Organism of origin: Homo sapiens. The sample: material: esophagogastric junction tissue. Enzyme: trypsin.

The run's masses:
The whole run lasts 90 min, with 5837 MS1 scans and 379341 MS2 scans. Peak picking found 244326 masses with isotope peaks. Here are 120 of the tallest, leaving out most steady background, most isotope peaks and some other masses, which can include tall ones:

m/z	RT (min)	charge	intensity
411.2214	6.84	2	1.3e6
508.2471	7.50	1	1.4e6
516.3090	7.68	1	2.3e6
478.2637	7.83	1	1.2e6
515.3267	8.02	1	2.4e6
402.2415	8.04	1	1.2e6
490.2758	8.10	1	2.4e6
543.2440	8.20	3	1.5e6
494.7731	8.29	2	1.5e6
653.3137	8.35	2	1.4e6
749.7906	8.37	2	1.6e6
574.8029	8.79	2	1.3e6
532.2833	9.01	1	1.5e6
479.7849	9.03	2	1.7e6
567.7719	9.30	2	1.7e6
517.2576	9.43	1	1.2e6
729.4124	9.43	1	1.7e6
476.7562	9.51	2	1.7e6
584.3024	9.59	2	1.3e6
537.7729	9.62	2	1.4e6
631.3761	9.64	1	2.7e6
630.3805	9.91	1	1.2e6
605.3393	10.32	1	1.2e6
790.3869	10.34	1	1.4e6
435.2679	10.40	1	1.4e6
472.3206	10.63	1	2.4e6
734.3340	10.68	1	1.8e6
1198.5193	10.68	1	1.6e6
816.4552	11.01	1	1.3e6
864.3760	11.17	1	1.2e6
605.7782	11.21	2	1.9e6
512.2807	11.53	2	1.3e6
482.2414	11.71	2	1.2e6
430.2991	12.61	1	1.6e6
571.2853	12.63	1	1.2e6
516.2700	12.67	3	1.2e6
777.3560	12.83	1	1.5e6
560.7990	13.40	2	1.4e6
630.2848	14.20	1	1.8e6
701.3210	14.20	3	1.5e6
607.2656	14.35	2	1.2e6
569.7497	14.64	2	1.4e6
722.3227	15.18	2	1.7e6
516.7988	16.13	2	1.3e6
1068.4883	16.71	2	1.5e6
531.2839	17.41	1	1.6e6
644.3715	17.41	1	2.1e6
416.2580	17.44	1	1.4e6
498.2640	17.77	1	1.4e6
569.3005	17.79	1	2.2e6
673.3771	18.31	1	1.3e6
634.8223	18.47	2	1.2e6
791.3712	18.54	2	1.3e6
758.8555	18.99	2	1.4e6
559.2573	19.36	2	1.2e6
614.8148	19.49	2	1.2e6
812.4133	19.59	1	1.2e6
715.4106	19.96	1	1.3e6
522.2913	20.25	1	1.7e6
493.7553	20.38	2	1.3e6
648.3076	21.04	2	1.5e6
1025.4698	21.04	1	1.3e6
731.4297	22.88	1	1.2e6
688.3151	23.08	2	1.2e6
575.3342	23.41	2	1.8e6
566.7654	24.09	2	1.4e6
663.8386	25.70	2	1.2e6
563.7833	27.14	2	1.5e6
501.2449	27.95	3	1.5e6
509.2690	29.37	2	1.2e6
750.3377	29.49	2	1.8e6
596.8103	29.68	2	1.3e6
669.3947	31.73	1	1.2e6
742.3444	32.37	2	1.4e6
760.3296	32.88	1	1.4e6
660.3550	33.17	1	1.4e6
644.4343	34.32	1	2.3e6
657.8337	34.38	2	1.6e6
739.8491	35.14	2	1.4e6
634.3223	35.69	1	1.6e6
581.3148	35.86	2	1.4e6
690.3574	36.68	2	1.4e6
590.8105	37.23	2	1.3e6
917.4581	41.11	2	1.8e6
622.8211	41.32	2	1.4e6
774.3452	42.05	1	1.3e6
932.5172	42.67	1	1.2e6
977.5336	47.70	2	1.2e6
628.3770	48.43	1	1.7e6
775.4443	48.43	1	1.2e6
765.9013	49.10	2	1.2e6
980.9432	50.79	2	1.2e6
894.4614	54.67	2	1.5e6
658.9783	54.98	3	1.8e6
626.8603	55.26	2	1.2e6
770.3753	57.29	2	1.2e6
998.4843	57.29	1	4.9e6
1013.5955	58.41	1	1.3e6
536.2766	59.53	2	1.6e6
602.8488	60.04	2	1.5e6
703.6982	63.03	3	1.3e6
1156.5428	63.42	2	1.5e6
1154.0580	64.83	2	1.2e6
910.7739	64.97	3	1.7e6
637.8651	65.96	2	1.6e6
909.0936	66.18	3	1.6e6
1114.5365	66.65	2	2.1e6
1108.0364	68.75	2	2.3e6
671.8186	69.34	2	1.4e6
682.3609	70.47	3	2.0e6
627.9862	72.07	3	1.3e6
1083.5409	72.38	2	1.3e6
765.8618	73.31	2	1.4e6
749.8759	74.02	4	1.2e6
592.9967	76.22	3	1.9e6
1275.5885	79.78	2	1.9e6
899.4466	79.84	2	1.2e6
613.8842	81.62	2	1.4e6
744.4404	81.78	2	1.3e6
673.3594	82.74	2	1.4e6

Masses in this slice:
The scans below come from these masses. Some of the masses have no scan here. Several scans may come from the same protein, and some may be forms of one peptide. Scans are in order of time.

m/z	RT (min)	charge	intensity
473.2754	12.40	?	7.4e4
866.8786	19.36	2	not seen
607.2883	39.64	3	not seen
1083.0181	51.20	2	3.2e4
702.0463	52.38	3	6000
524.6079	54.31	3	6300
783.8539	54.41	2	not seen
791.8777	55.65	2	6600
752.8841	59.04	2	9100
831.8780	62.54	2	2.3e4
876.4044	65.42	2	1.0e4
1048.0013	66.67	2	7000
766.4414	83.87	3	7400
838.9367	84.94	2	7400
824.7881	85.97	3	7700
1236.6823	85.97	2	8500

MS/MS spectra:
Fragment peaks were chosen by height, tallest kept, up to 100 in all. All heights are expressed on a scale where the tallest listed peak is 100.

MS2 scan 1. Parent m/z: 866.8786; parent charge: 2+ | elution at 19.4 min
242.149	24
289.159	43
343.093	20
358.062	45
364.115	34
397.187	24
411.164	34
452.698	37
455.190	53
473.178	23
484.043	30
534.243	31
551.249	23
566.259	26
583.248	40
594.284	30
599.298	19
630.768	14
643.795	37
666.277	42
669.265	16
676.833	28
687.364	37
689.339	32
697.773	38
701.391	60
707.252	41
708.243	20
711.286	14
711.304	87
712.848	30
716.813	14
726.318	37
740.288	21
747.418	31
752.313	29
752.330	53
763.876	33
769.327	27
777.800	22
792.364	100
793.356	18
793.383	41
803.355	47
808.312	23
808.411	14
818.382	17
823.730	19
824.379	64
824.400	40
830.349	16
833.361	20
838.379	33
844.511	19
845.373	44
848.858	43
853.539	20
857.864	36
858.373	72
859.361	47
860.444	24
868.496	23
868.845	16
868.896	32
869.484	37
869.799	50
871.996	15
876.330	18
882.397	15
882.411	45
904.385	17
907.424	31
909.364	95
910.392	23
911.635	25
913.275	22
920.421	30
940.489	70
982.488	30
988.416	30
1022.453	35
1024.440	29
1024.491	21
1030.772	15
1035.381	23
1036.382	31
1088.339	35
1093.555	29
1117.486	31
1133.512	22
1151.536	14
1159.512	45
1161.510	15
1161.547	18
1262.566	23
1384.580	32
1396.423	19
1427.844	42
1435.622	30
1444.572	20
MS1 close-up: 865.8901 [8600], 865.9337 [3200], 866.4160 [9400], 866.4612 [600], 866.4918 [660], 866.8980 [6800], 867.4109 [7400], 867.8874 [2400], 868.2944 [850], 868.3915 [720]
Candidate: none found

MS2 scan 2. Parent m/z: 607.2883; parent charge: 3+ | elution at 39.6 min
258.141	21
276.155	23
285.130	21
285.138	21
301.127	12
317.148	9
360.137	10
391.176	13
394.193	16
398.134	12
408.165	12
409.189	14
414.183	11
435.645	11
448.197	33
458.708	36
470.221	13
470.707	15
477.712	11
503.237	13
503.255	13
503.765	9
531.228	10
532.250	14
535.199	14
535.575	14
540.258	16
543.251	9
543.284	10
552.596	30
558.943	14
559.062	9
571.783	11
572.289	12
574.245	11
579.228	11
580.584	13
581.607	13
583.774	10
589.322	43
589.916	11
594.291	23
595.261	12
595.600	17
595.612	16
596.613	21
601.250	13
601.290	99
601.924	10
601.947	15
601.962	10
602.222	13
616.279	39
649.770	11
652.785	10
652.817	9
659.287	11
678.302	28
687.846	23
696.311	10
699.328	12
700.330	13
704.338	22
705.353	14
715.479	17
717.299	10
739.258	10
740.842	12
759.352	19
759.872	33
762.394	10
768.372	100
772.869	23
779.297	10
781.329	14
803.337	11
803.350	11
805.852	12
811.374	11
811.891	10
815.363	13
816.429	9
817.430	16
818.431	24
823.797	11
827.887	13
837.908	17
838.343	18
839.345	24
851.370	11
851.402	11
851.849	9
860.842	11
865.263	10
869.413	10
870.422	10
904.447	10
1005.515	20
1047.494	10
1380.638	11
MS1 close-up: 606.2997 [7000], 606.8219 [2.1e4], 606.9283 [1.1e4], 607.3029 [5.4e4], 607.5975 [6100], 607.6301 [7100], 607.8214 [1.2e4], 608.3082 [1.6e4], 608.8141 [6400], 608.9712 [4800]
Candidate: FHYMVHTSLDVVDEK
Conf.: confident, 99%
Protein: Trafficking protein particle complex subunit 2-like protein (TRAPPC2L, Q9UL33)
Labelled peaks: y2-18 = 258.141 | y2 = 276.155 | b2 = 285.138 | y3 = 391.176 | b3 = 448.197 | b7(2+) = 458.708 | y9(2+) = 503.255 | y10(2+) = 571.783 | y5-17 = 572.289 | b4 = 579.228 | y5 = 589.322 | p-18(3+) = 601.290 | b10(2+) = 616.279 | b5 = 678.302 | y6 = 704.338 | y13-17(2+) = 759.872 | y13(2+) = 768.372 | b13(2+) = 772.869 | b6 = 815.363 | y7 = 817.430 | y14-18(2+) = 827.887 | y8 = 904.447 | y9 = 1005.515

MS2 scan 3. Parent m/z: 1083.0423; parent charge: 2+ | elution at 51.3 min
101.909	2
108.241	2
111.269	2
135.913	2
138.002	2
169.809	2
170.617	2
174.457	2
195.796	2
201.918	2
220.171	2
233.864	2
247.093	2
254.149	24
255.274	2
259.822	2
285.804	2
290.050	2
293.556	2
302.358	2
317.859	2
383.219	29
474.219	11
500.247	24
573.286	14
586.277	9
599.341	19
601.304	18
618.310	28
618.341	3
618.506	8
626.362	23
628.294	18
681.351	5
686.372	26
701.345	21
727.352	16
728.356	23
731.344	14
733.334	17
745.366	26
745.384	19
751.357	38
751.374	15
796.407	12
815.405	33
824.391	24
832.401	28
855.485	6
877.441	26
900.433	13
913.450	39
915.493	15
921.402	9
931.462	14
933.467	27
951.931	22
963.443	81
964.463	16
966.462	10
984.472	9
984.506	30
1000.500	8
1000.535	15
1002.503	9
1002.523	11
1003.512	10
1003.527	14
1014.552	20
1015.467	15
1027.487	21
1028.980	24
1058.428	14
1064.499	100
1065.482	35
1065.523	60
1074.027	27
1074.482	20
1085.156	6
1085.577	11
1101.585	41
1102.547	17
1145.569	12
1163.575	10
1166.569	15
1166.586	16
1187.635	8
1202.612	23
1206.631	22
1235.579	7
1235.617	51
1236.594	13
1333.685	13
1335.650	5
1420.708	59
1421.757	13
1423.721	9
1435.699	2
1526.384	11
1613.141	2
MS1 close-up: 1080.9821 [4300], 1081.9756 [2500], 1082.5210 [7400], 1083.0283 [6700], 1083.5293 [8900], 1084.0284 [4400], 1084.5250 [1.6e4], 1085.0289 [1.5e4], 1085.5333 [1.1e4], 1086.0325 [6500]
Candidate: ATVGSTEVSVAVTPDGYADAVR
Conf.: fairly confident, 90%
Protein: Bifunctional peptidase and (3S)-lysyl hydroxylase JMJD7 (JMJD7, P0C870) (or a close relative)
Labelled peaks: b3-18 = 254.149 | y11-18(2+) = 573.286 | b7-18 = 628.294 | b8-18 = 727.352 | b8 = 745.366 | y7 = 751.374 | b9 = 832.401 | b10-18 = 913.450 | b10 = 931.462 | y9 = 963.443 | b11-18 = 984.506 | b11 = 1002.503 | b11 isotope = 1003.512 | y10 = 1064.499 | p-18(2+) = 1074.027 | b12 = 1101.585 | y11-18 = 1145.569 | y11 = 1163.575 | b13 = 1202.612 | y13 = 1333.685 | y14 = 1420.708

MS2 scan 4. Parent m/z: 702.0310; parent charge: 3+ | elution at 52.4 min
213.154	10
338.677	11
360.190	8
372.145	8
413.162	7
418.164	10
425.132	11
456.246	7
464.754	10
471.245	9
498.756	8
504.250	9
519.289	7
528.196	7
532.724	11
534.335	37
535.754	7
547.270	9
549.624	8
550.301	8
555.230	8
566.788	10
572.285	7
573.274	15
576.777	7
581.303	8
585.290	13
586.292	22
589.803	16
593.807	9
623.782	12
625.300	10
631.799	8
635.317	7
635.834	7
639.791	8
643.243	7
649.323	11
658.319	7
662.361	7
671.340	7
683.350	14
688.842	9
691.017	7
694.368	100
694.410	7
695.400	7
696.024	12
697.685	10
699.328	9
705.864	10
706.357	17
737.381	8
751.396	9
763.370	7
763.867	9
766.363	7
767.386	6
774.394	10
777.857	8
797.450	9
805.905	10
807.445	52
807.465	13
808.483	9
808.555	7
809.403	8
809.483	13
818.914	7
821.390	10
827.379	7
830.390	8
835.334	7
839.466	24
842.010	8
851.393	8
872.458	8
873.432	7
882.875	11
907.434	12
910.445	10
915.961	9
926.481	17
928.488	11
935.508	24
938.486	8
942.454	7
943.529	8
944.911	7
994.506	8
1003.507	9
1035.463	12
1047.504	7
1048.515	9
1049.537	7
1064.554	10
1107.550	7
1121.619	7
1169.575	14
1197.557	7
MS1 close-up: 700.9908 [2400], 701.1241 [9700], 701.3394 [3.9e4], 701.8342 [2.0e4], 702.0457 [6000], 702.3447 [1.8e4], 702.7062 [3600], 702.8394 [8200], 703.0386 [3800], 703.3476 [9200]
Candidate: VENKPALSSNEQLC(cam)FLVR
Conf.: confident, 99%
Protein: Vacuolar protein sorting-associated protein 33B (VPS33B, Q9H267)
Labelled peaks: int PALSS = 456.246 | y4 = 534.335 | b5-18 = 550.301 | b11-17(2+) = 576.777 | b11(2+) = 585.290 | y9(2+) = 589.803 | b12(2+) = 649.323 | y5 = 694.368 | p-18(3+) = 696.024 | b13(2+) = 705.864 | y6 = 807.445 | b8 = 839.466 | y15-18(2+) = 872.458 | b16-17(2+) = 907.434 | b16(2+) = 915.961 | b9 = 926.481 | y7 = 935.508 | y16(2+) = 938.486 | y17-17(2+) = 994.506 | y8 = 1064.554 | b11 = 1169.575

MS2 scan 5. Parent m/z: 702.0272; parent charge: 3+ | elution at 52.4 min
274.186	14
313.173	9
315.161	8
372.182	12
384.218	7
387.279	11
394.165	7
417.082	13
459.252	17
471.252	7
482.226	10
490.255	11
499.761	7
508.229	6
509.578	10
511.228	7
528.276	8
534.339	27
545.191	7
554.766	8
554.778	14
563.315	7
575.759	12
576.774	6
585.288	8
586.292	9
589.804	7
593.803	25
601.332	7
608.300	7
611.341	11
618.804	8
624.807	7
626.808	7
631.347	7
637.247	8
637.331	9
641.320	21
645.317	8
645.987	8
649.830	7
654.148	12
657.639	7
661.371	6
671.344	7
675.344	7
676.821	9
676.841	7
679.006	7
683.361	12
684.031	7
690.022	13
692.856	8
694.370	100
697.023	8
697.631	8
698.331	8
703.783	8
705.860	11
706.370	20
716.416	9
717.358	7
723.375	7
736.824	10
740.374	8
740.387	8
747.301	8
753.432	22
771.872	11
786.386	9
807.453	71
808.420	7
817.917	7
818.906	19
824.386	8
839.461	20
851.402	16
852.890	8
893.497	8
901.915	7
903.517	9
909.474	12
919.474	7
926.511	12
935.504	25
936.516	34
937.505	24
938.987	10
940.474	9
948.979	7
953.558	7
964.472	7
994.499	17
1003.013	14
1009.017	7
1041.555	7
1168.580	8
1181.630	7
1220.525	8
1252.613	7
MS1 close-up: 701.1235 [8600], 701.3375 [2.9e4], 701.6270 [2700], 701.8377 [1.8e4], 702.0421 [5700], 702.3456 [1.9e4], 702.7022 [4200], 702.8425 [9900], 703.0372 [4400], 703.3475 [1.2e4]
The same precursor as scan 4 and at about the same time. Recurring here: that scan's b8, b11(2+), b13(2+), y4, y5, y6, y7 and y9(2+).
Candidate: VENKPALSSNEQLC(cam)FLVR
Conf.: confident, 99%
Protein: Vacuolar protein sorting-associated protein 33B (VPS33B, Q9H267)
Labelled peaks: y2 = 274.186 | a3 = 315.161 | y3 = 387.279 | b4 = 471.252 | y4 = 534.339 | b11-17(2+) = 576.774 | b11(2+) = 585.288 | y9(2+) = 589.804 | y10-17(2+) = 624.807 | y11(2+) = 676.841 | y5 = 694.370 | b13(2+) = 705.860 | y6 = 807.453 | y14-18(2+) = 808.420 | b8 = 839.461 | b9-17 = 909.474 | b9 = 926.511 | y7 = 935.504 | y17-17(2+) = 994.499 | y17(2+) = 1003.013

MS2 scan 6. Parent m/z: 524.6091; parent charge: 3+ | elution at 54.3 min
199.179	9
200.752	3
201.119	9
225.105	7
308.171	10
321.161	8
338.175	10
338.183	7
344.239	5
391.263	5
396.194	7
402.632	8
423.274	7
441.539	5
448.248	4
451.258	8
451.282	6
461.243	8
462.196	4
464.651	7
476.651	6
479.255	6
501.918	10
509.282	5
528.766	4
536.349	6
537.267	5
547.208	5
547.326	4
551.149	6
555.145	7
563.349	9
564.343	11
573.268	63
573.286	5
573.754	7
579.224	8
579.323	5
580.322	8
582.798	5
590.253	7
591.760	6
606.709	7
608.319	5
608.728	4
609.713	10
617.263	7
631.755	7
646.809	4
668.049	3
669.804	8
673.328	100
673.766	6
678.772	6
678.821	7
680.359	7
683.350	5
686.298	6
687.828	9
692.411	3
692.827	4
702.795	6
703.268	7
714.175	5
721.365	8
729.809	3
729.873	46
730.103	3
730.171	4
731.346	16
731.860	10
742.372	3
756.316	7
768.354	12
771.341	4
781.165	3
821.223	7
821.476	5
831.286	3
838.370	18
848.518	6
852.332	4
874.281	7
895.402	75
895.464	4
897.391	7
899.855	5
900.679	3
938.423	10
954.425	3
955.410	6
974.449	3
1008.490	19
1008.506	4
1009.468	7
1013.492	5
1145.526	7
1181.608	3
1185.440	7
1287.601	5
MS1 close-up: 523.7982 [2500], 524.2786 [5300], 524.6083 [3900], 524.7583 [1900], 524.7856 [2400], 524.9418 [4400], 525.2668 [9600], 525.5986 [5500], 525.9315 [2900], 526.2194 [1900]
Candidate: LLSLHIGAC(cam)ESIMK
Conf.: confident, 99%
Protein: Vacuolar protein sorting-associated protein 33B (VPS33B, Q9H267)
Labelled peaks: a2 = 199.179 | int HIG = 308.171 | y4-17 = 461.243 | a5 = 536.349 | b5 = 564.343 | y10(2+) = 573.268 | y12(2+) = 673.328 | y13-17(2+) = 721.365 | y13(2+) = 729.873 | y7 = 838.370 | y8 = 895.402 | y9 = 1008.490 | y10 = 1145.526 | b11 = 1181.608

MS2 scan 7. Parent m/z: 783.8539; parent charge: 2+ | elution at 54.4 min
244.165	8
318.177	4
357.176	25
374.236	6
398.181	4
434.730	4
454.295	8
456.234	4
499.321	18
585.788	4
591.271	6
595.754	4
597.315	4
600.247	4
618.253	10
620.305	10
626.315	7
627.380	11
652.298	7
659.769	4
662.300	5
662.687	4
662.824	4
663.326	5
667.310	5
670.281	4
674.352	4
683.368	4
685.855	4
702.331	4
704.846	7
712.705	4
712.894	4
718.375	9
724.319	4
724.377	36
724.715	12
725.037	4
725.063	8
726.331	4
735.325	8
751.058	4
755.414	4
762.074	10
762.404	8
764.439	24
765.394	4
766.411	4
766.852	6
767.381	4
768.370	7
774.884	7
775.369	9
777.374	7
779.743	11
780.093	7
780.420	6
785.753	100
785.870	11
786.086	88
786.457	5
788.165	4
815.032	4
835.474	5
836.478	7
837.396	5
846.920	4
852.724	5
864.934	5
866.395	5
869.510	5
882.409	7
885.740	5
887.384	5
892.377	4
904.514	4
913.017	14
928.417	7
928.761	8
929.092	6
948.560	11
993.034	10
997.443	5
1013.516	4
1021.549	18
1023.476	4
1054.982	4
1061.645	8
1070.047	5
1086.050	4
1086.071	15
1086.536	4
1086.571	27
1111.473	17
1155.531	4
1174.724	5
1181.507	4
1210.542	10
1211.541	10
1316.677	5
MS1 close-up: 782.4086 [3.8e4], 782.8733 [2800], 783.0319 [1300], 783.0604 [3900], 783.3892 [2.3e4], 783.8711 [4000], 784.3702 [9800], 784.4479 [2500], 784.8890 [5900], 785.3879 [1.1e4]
Candidate: NEIVDNFDDMNLK
Conf.: leaning, 80%
Protein: Eukaryotic initiation factor 4A-II (EIF4A2, Q14240), if the peptide is right
Labelled peaks: b3 = 357.176 | y3 = 374.236 | y5 = 620.305 | b6-18 = 667.310 | y6 = 735.325 | y7 = 882.409 | y9 = 1111.473 | y10 = 1210.542 | y10 isotope = 1211.541

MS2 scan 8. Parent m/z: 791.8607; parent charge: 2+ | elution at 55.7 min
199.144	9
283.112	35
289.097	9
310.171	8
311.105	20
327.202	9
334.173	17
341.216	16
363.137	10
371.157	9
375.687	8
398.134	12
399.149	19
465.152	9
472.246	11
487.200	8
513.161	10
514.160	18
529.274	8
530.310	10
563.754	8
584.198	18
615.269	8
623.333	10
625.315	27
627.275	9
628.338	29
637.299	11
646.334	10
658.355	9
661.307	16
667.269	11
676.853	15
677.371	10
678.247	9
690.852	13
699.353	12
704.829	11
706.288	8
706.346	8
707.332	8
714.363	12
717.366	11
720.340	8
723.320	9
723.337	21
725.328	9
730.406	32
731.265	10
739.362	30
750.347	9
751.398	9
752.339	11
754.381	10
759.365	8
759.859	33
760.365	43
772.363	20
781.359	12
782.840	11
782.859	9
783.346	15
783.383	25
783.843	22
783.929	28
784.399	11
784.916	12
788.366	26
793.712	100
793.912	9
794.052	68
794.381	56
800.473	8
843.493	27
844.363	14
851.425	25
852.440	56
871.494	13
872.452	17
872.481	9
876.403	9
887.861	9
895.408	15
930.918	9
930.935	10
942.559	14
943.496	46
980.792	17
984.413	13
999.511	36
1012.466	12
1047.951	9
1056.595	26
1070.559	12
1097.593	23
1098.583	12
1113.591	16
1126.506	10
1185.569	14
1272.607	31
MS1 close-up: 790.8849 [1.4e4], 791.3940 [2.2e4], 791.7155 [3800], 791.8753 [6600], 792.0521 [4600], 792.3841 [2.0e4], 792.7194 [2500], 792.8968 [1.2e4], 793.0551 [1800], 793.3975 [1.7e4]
Candidate: M(ox)YSDAFLNDSYLK
Conf.: confident, 99%
Protein: Cohesin subunit SA-2 (STAG2, Q8N3U4) (or a close relative)
Labelled peaks: a2 = 283.112 | b2 = 311.105 | b3 = 398.134 | b4 = 513.161 | b5 = 584.198 | y5 = 625.315 | b6-64 = 667.269 | b6 = 731.265 | y6 = 739.362 | p-64(2+) = 759.859 | p-64(2+) isotope = 760.365 | p-18(2+) = 782.859 | p-17(2+) = 783.346 | p-17(2+) isotope = 783.843 | y7 = 852.440 | y8 = 999.511 | y9 = 1070.559 | y10 = 1185.569 | y11 = 1272.607

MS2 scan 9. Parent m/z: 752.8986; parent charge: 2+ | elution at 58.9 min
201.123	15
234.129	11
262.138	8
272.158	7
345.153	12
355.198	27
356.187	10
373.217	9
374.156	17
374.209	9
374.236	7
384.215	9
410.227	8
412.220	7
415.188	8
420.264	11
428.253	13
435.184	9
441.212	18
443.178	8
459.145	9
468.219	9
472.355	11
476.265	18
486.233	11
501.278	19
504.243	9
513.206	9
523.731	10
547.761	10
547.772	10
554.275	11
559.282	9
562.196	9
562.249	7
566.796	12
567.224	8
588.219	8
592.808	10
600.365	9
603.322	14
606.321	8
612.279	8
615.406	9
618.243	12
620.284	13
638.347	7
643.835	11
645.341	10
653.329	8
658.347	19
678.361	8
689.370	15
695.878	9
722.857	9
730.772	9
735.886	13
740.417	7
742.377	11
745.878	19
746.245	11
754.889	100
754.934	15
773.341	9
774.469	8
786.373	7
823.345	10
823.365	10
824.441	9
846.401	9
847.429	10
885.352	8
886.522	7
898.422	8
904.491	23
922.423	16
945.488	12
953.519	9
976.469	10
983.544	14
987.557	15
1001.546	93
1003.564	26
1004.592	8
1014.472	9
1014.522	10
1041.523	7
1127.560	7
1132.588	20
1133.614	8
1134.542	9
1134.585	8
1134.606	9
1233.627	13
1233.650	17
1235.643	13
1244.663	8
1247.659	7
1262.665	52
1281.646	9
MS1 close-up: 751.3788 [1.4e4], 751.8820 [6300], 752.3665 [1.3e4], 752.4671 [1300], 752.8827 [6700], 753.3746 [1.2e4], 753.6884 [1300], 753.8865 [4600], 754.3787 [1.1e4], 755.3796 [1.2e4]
Candidate: LSATMPTDVLEVTK
Conf.: fairly confident, 85%
Protein: Eukaryotic initiation factor 4A-II (EIF4A2, Q14240)
Labelled peaks: b2 = 201.123 | b3 = 272.158 | b4-18 = 355.198 | y4 = 476.265 | b5-18 = 486.233 | y9(2+) = 501.278 | b5 = 504.243 | y10(2+) = 566.796 | y12-18(2+) = 643.835 | b9-18 = 898.422 | y8 = 904.491 | y9-18 = 983.544 | y9 = 1001.546 | y10 = 1132.588 | y11 = 1233.650

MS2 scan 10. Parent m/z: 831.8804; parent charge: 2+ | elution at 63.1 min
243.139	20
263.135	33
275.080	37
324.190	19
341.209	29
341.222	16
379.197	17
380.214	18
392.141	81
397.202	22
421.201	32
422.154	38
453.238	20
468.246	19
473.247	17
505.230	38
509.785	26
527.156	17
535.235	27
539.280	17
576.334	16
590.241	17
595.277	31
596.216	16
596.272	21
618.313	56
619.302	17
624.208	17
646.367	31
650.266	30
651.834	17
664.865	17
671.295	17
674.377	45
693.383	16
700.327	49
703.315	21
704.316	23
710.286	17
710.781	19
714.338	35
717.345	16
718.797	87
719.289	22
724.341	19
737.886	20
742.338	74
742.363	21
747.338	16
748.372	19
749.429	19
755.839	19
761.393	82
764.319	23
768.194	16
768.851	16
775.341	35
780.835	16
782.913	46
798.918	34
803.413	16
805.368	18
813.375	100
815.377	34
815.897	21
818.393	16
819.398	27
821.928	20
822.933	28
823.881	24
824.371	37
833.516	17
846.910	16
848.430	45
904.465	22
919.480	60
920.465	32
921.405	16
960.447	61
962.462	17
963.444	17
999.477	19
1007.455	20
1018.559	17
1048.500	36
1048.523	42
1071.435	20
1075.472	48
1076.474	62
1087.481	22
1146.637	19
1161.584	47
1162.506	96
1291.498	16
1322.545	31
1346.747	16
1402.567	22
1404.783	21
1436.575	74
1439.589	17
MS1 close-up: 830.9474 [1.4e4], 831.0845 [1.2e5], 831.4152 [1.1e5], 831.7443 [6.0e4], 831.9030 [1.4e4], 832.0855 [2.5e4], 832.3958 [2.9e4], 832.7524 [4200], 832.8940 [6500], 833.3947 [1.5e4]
Candidate: LLNC(cam)SDFAFTDMTK
Conf.: confident, 99%
Protein: Vacuolar protein sorting-associated protein 33B (VPS33B, Q9H267)
Labelled peaks: b3-17 = 324.190 | b3 = 341.222 | y3 = 379.197 | y5 = 595.277 | b6 = 703.315 | y12-17(2+) = 710.286 | y12-17(2+) isotope = 710.781 | y12(2+) = 718.797 | y6-18 = 724.341 | y6 = 742.338 | y13(2+) = 775.341 | y7 = 813.375 | b8 = 921.405 | y8 = 960.447 | y9 = 1075.472 | y9 isotope = 1076.474 | y10 = 1162.506 | y11 = 1322.545 | y12 = 1436.575

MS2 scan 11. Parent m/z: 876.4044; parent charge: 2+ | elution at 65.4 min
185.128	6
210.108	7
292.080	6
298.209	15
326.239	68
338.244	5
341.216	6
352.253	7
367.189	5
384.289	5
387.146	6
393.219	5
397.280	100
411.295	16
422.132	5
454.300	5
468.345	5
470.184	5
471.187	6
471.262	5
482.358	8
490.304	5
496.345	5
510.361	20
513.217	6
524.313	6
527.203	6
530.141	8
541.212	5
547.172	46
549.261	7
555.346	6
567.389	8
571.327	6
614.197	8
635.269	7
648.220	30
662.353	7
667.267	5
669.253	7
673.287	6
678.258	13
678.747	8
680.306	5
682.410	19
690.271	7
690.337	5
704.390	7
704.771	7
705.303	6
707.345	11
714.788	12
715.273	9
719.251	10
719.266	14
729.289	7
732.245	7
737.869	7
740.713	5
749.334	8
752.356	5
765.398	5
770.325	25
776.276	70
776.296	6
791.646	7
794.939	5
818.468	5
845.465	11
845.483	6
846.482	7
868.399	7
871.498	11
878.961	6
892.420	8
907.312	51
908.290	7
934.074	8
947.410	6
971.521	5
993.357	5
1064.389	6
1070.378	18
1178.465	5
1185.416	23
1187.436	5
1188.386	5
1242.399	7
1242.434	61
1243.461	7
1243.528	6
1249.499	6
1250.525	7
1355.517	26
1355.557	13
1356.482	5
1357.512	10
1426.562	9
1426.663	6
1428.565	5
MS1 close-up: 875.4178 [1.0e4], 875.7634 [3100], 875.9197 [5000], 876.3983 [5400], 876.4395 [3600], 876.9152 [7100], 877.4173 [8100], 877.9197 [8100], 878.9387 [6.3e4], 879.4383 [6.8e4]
Candidate: VILALGDYMGATC(cam)HAC(cam)
Conf.: confident, 99%
Protein: Eukaryotic initiation factor 4A-II (EIF4A2, Q14240)
Labelled peaks: int LA = 185.128 | b3 = 326.239 | y3 = 387.146 | b4 = 397.280 | int ILAL = 411.295 | int ATC(cam)H = 470.184 | b5 = 510.361 | y4 = 547.172 | b6 = 567.389 | y5 = 648.220 | y12-18(2+) = 669.253 | y12(2+) = 678.258 | b7 = 682.410 | y13-18(2+) = 704.771 | y6 = 719.266 | y14(2+) = 770.325 | y7 = 776.276 | b8 = 845.483 | y8 = 907.312 | y9 = 1070.378 | y10 = 1185.416 | y11 = 1242.434 | y12 = 1355.517 | y13 = 1426.562

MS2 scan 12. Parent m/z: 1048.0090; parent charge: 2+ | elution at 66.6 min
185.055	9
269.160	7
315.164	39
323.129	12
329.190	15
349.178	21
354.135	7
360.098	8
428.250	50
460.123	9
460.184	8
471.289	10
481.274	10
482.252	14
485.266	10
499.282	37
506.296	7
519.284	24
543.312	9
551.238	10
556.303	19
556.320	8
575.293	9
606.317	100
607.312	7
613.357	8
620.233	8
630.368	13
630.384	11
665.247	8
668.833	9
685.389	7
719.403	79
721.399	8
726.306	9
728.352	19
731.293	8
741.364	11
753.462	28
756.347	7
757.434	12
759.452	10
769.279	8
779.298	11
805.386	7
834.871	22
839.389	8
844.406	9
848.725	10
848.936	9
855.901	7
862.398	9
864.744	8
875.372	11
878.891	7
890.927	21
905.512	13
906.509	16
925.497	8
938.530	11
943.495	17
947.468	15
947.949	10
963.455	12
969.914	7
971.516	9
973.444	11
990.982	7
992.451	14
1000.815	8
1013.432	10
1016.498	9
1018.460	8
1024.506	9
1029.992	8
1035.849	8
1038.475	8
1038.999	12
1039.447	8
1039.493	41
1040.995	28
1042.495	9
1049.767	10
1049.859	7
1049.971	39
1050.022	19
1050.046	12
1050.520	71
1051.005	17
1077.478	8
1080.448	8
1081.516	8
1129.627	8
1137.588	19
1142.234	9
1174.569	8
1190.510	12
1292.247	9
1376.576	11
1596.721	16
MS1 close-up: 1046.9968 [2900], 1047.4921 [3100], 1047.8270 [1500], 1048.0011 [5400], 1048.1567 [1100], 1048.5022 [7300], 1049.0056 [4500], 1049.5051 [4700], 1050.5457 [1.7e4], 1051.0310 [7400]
Candidate: NSLLAGGDDDTMSVISGISSR
Conf.: confident, 99%
Protein: Cohesin subunit SA-2 (STAG2, Q8N3U4)
Labelled peaks: b2-17 = 185.055 | b3 = 315.164 | y3 = 349.178 | b4 = 428.250 | a5 = 471.289 | b5-18 = 481.274 | b5-17 = 482.252 | b5 = 499.282 | y5 = 519.284 | b6 = 556.303 | y6 = 606.317 | y7 = 719.403 | b8 = 728.352 | y18(2+) = 890.927 | y9 = 905.512 | y19(2+) = 947.468 | y20(2+) = 990.982 | p-18(2+) = 1038.999 | p-17(2+) = 1039.493 | y11 = 1137.588 | b12 = 1190.510 | b14 = 1376.576 | y16 = 1596.721

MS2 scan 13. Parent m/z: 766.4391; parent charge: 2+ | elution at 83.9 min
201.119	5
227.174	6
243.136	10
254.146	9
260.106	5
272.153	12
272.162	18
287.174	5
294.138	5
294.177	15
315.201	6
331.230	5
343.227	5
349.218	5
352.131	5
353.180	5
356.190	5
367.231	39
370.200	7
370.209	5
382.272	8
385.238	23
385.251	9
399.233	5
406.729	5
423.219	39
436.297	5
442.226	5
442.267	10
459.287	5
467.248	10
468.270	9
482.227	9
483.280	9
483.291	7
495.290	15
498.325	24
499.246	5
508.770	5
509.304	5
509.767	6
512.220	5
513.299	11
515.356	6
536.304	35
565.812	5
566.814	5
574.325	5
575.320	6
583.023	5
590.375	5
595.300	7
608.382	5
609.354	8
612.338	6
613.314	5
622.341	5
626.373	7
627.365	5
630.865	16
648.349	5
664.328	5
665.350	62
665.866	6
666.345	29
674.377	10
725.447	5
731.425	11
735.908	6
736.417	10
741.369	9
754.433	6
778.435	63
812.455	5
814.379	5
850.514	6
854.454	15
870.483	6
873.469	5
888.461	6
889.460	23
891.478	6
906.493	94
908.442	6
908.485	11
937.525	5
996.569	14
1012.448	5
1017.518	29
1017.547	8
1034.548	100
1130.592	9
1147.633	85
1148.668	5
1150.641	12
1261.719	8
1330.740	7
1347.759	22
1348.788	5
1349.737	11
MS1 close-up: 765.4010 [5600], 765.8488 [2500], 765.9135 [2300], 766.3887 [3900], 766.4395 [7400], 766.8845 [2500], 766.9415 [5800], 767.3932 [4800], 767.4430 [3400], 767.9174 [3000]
Candidate: AISILQQLEIEFK
Conf.: confident, 99%
Protein: Eukaryotic initiation factor 4A-II (EIF4A2, Q14240)
Labelled peaks: int IL = 227.174 | b3-18 = 254.146 | b3 = 272.162 | y2 = 294.177 | b4-18 = 367.231 | int LQQ = 370.209 | b4 = 385.238 | y3 = 423.219 | int SILQ = 442.267 | int ILQQ = 483.291 | b5 = 498.325 | int QQLE = 499.246 | y8-18(2+) = 508.770 | y4 = 536.304 | y9-17(2+) = 565.812 | y9(2+) = 574.325 | b6-18 = 608.382 | b6-17 = 609.354 | y10-17(2+) = 622.341 | y10(2+) = 630.865 | y5 = 665.350 | y11-17(2+) = 665.866 | y11(2+) = 674.377 | b7 = 754.433 | y6 = 778.435 | b8-17 = 850.514 | y7-17 = 889.460 | y7 = 906.493 | b9 = 996.569 | y8-17 = 1017.518 | y8 = 1034.548 | y9-17 = 1130.592 | y9 = 1147.633 | y11-17 = 1330.740 | y11 = 1347.759

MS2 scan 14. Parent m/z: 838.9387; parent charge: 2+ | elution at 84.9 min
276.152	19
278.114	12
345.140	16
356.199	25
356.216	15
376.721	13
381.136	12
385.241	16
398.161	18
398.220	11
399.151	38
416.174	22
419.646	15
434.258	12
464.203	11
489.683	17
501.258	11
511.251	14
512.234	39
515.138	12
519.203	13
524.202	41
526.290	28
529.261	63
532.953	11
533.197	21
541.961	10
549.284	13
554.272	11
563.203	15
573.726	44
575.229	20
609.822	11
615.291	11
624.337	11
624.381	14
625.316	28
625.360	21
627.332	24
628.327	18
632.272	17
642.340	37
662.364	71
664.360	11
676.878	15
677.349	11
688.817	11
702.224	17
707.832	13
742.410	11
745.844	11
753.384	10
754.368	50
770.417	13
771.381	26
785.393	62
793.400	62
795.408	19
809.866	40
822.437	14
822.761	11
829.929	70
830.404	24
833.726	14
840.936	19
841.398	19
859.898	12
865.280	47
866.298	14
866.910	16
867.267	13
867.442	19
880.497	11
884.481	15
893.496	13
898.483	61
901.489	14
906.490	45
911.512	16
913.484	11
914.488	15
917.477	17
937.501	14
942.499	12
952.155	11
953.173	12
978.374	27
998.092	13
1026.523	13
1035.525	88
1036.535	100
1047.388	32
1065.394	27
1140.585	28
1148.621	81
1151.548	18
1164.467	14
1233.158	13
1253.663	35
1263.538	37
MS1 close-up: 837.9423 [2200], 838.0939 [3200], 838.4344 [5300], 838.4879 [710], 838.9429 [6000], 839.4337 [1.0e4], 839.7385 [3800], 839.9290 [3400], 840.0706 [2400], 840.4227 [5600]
Candidate: QESALIEIMLC(cam)TIR
Conf.: confident, 99%
Protein: Cohesin subunit SA-2 (STAG2, Q8N3U4)
Labelled peaks: b3 = 345.140 | int LIE = 356.216 | int SALI = 385.241 | b4-18 = 398.161 | b4-17 = 399.151 | b4 = 416.174 | b5-18 = 511.251 | b5-17 = 512.234 | b5 = 529.261 | y4 = 549.284 | b6-18 = 624.337 | b6-17 = 625.316 | b6 = 642.340 | y5 = 662.364 | b7-18 = 753.384 | b7-17 = 754.368 | b7 = 771.381 | y6 = 793.400 | p-18(2+) = 829.929 | b8-17 = 867.442 | b8 = 884.481 | y7 = 906.490 | y8 = 1035.525 | y8 isotope = 1036.535 | y9 = 1148.621

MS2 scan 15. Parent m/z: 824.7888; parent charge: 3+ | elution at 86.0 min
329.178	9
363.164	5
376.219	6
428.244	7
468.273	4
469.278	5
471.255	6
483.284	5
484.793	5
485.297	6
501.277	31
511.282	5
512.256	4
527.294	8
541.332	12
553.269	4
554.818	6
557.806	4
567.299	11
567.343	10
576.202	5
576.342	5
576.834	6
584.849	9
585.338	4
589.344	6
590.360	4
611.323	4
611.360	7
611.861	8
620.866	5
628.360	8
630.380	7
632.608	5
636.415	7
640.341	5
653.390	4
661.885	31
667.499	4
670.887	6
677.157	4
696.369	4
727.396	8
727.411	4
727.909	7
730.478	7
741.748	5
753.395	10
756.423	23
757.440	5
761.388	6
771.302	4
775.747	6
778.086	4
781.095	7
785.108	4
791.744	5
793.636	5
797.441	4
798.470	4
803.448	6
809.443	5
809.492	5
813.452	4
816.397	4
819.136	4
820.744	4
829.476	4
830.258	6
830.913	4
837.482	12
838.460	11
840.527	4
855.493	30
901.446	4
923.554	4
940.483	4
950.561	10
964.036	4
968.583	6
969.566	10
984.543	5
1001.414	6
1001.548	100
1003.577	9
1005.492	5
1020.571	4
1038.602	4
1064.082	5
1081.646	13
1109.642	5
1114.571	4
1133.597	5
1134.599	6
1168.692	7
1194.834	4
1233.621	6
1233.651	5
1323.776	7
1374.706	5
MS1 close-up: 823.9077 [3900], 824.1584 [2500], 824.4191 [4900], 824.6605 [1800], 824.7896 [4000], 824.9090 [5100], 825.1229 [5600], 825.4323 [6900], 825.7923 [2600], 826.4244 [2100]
Relative to scan 9, this peptide measures about 967.56 Da heavier. The peaks in common include that scan's y9, y9(2+) and y11. Shifted by that mass: scan 9's b2 to 1168.692 (b11 here).
Candidate: LNTSIQVVLLSATMPTDVLEVTK
Conf.: fairly confident, 90%
Protein: Eukaryotic initiation factor 4A-II (EIF4A2, Q14240)
Labelled peaks: b3 = 329.178 | y9(2+) = 501.277 | b5-18 = 511.282 | y5 = 589.344 | b6-17 = 640.341 | y13(2+) = 696.369 | b7 = 756.423 | y7 = 803.448 | y15(2+) = 809.443 | b8-18 = 837.482 | b8-17 = 838.460 | b8 = 855.493 | b9-18 = 950.561 | y18-17(2+) = 964.036 | b9 = 968.583 | y9-17 = 984.543 | y9 = 1001.548 | y19-17(2+) = 1020.571 | y20-17(2+) = 1064.082 | b10 = 1081.646 | y10-18 = 1114.571 | b11 = 1168.692 | y11 = 1233.651 | b13-17 = 1323.776 | y13-17 = 1374.706

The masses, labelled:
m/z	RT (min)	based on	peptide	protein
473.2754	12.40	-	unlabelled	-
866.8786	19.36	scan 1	unlabelled	-
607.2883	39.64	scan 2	FHYMVHTSLDVVDEK	TRAPPC2L
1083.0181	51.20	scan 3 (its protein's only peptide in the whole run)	ATVGSTEVSVAVTPDGYADAVR	JMJD7 (or a close relative) (rests on one peptide)
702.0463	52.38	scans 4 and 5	VENKPALSSNEQLC(cam)FLVR	VPS33B
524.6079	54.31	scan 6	LLSLHIGAC(cam)ESIMK	VPS33B
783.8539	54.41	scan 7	NEIVDNFDDMNLK (uncertain)	EIF4A2, if the peptide is right
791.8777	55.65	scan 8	M(ox)YSDAFLNDSYLK	STAG2 (or a close relative)
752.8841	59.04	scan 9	LSATMPTDVLEVTK	EIF4A2
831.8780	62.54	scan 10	LLNC(cam)SDFAFTDMTK	VPS33B
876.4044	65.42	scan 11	VILALGDYMGATC(cam)HAC(cam)	EIF4A2
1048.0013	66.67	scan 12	NSLLAGGDDDTMSVISGISSR	STAG2
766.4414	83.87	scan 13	AISILQQLEIEFK	EIF4A2
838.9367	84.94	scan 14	QESALIEIMLC(cam)TIR	STAG2
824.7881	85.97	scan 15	LNTSIQVVLLSATMPTDVLEVTK	EIF4A2
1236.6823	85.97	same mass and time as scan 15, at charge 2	LNTSIQVVLLSATMPTDVLEVTK	EIF4A2

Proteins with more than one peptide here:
- Scans 4, 5, 6 and 10: 3 peptides of Vacuolar protein sorting-associated protein 33B (VPS33B, Q9H267). These scans cover residues 69-86, 340-353 and 543-556 of its 617 residues.
- Scans 8, 12 and 14: 3 peptides of Cohesin subunit SA-2 (STAG2, Q8N3U4). These scans cover residues 318-330, 517-530 and 1046-1066 of its 1231 residues. 1 of the peptides could also come from a close relative.
- Scans 9, 11, 13 and 15: 4 peptides of Eukaryotic initiation factor 4A-II (EIF4A2, Q14240). These scans cover residues 88-100, 120-135 and 204-226 of its 407 residues. Scan 7 may belong here too.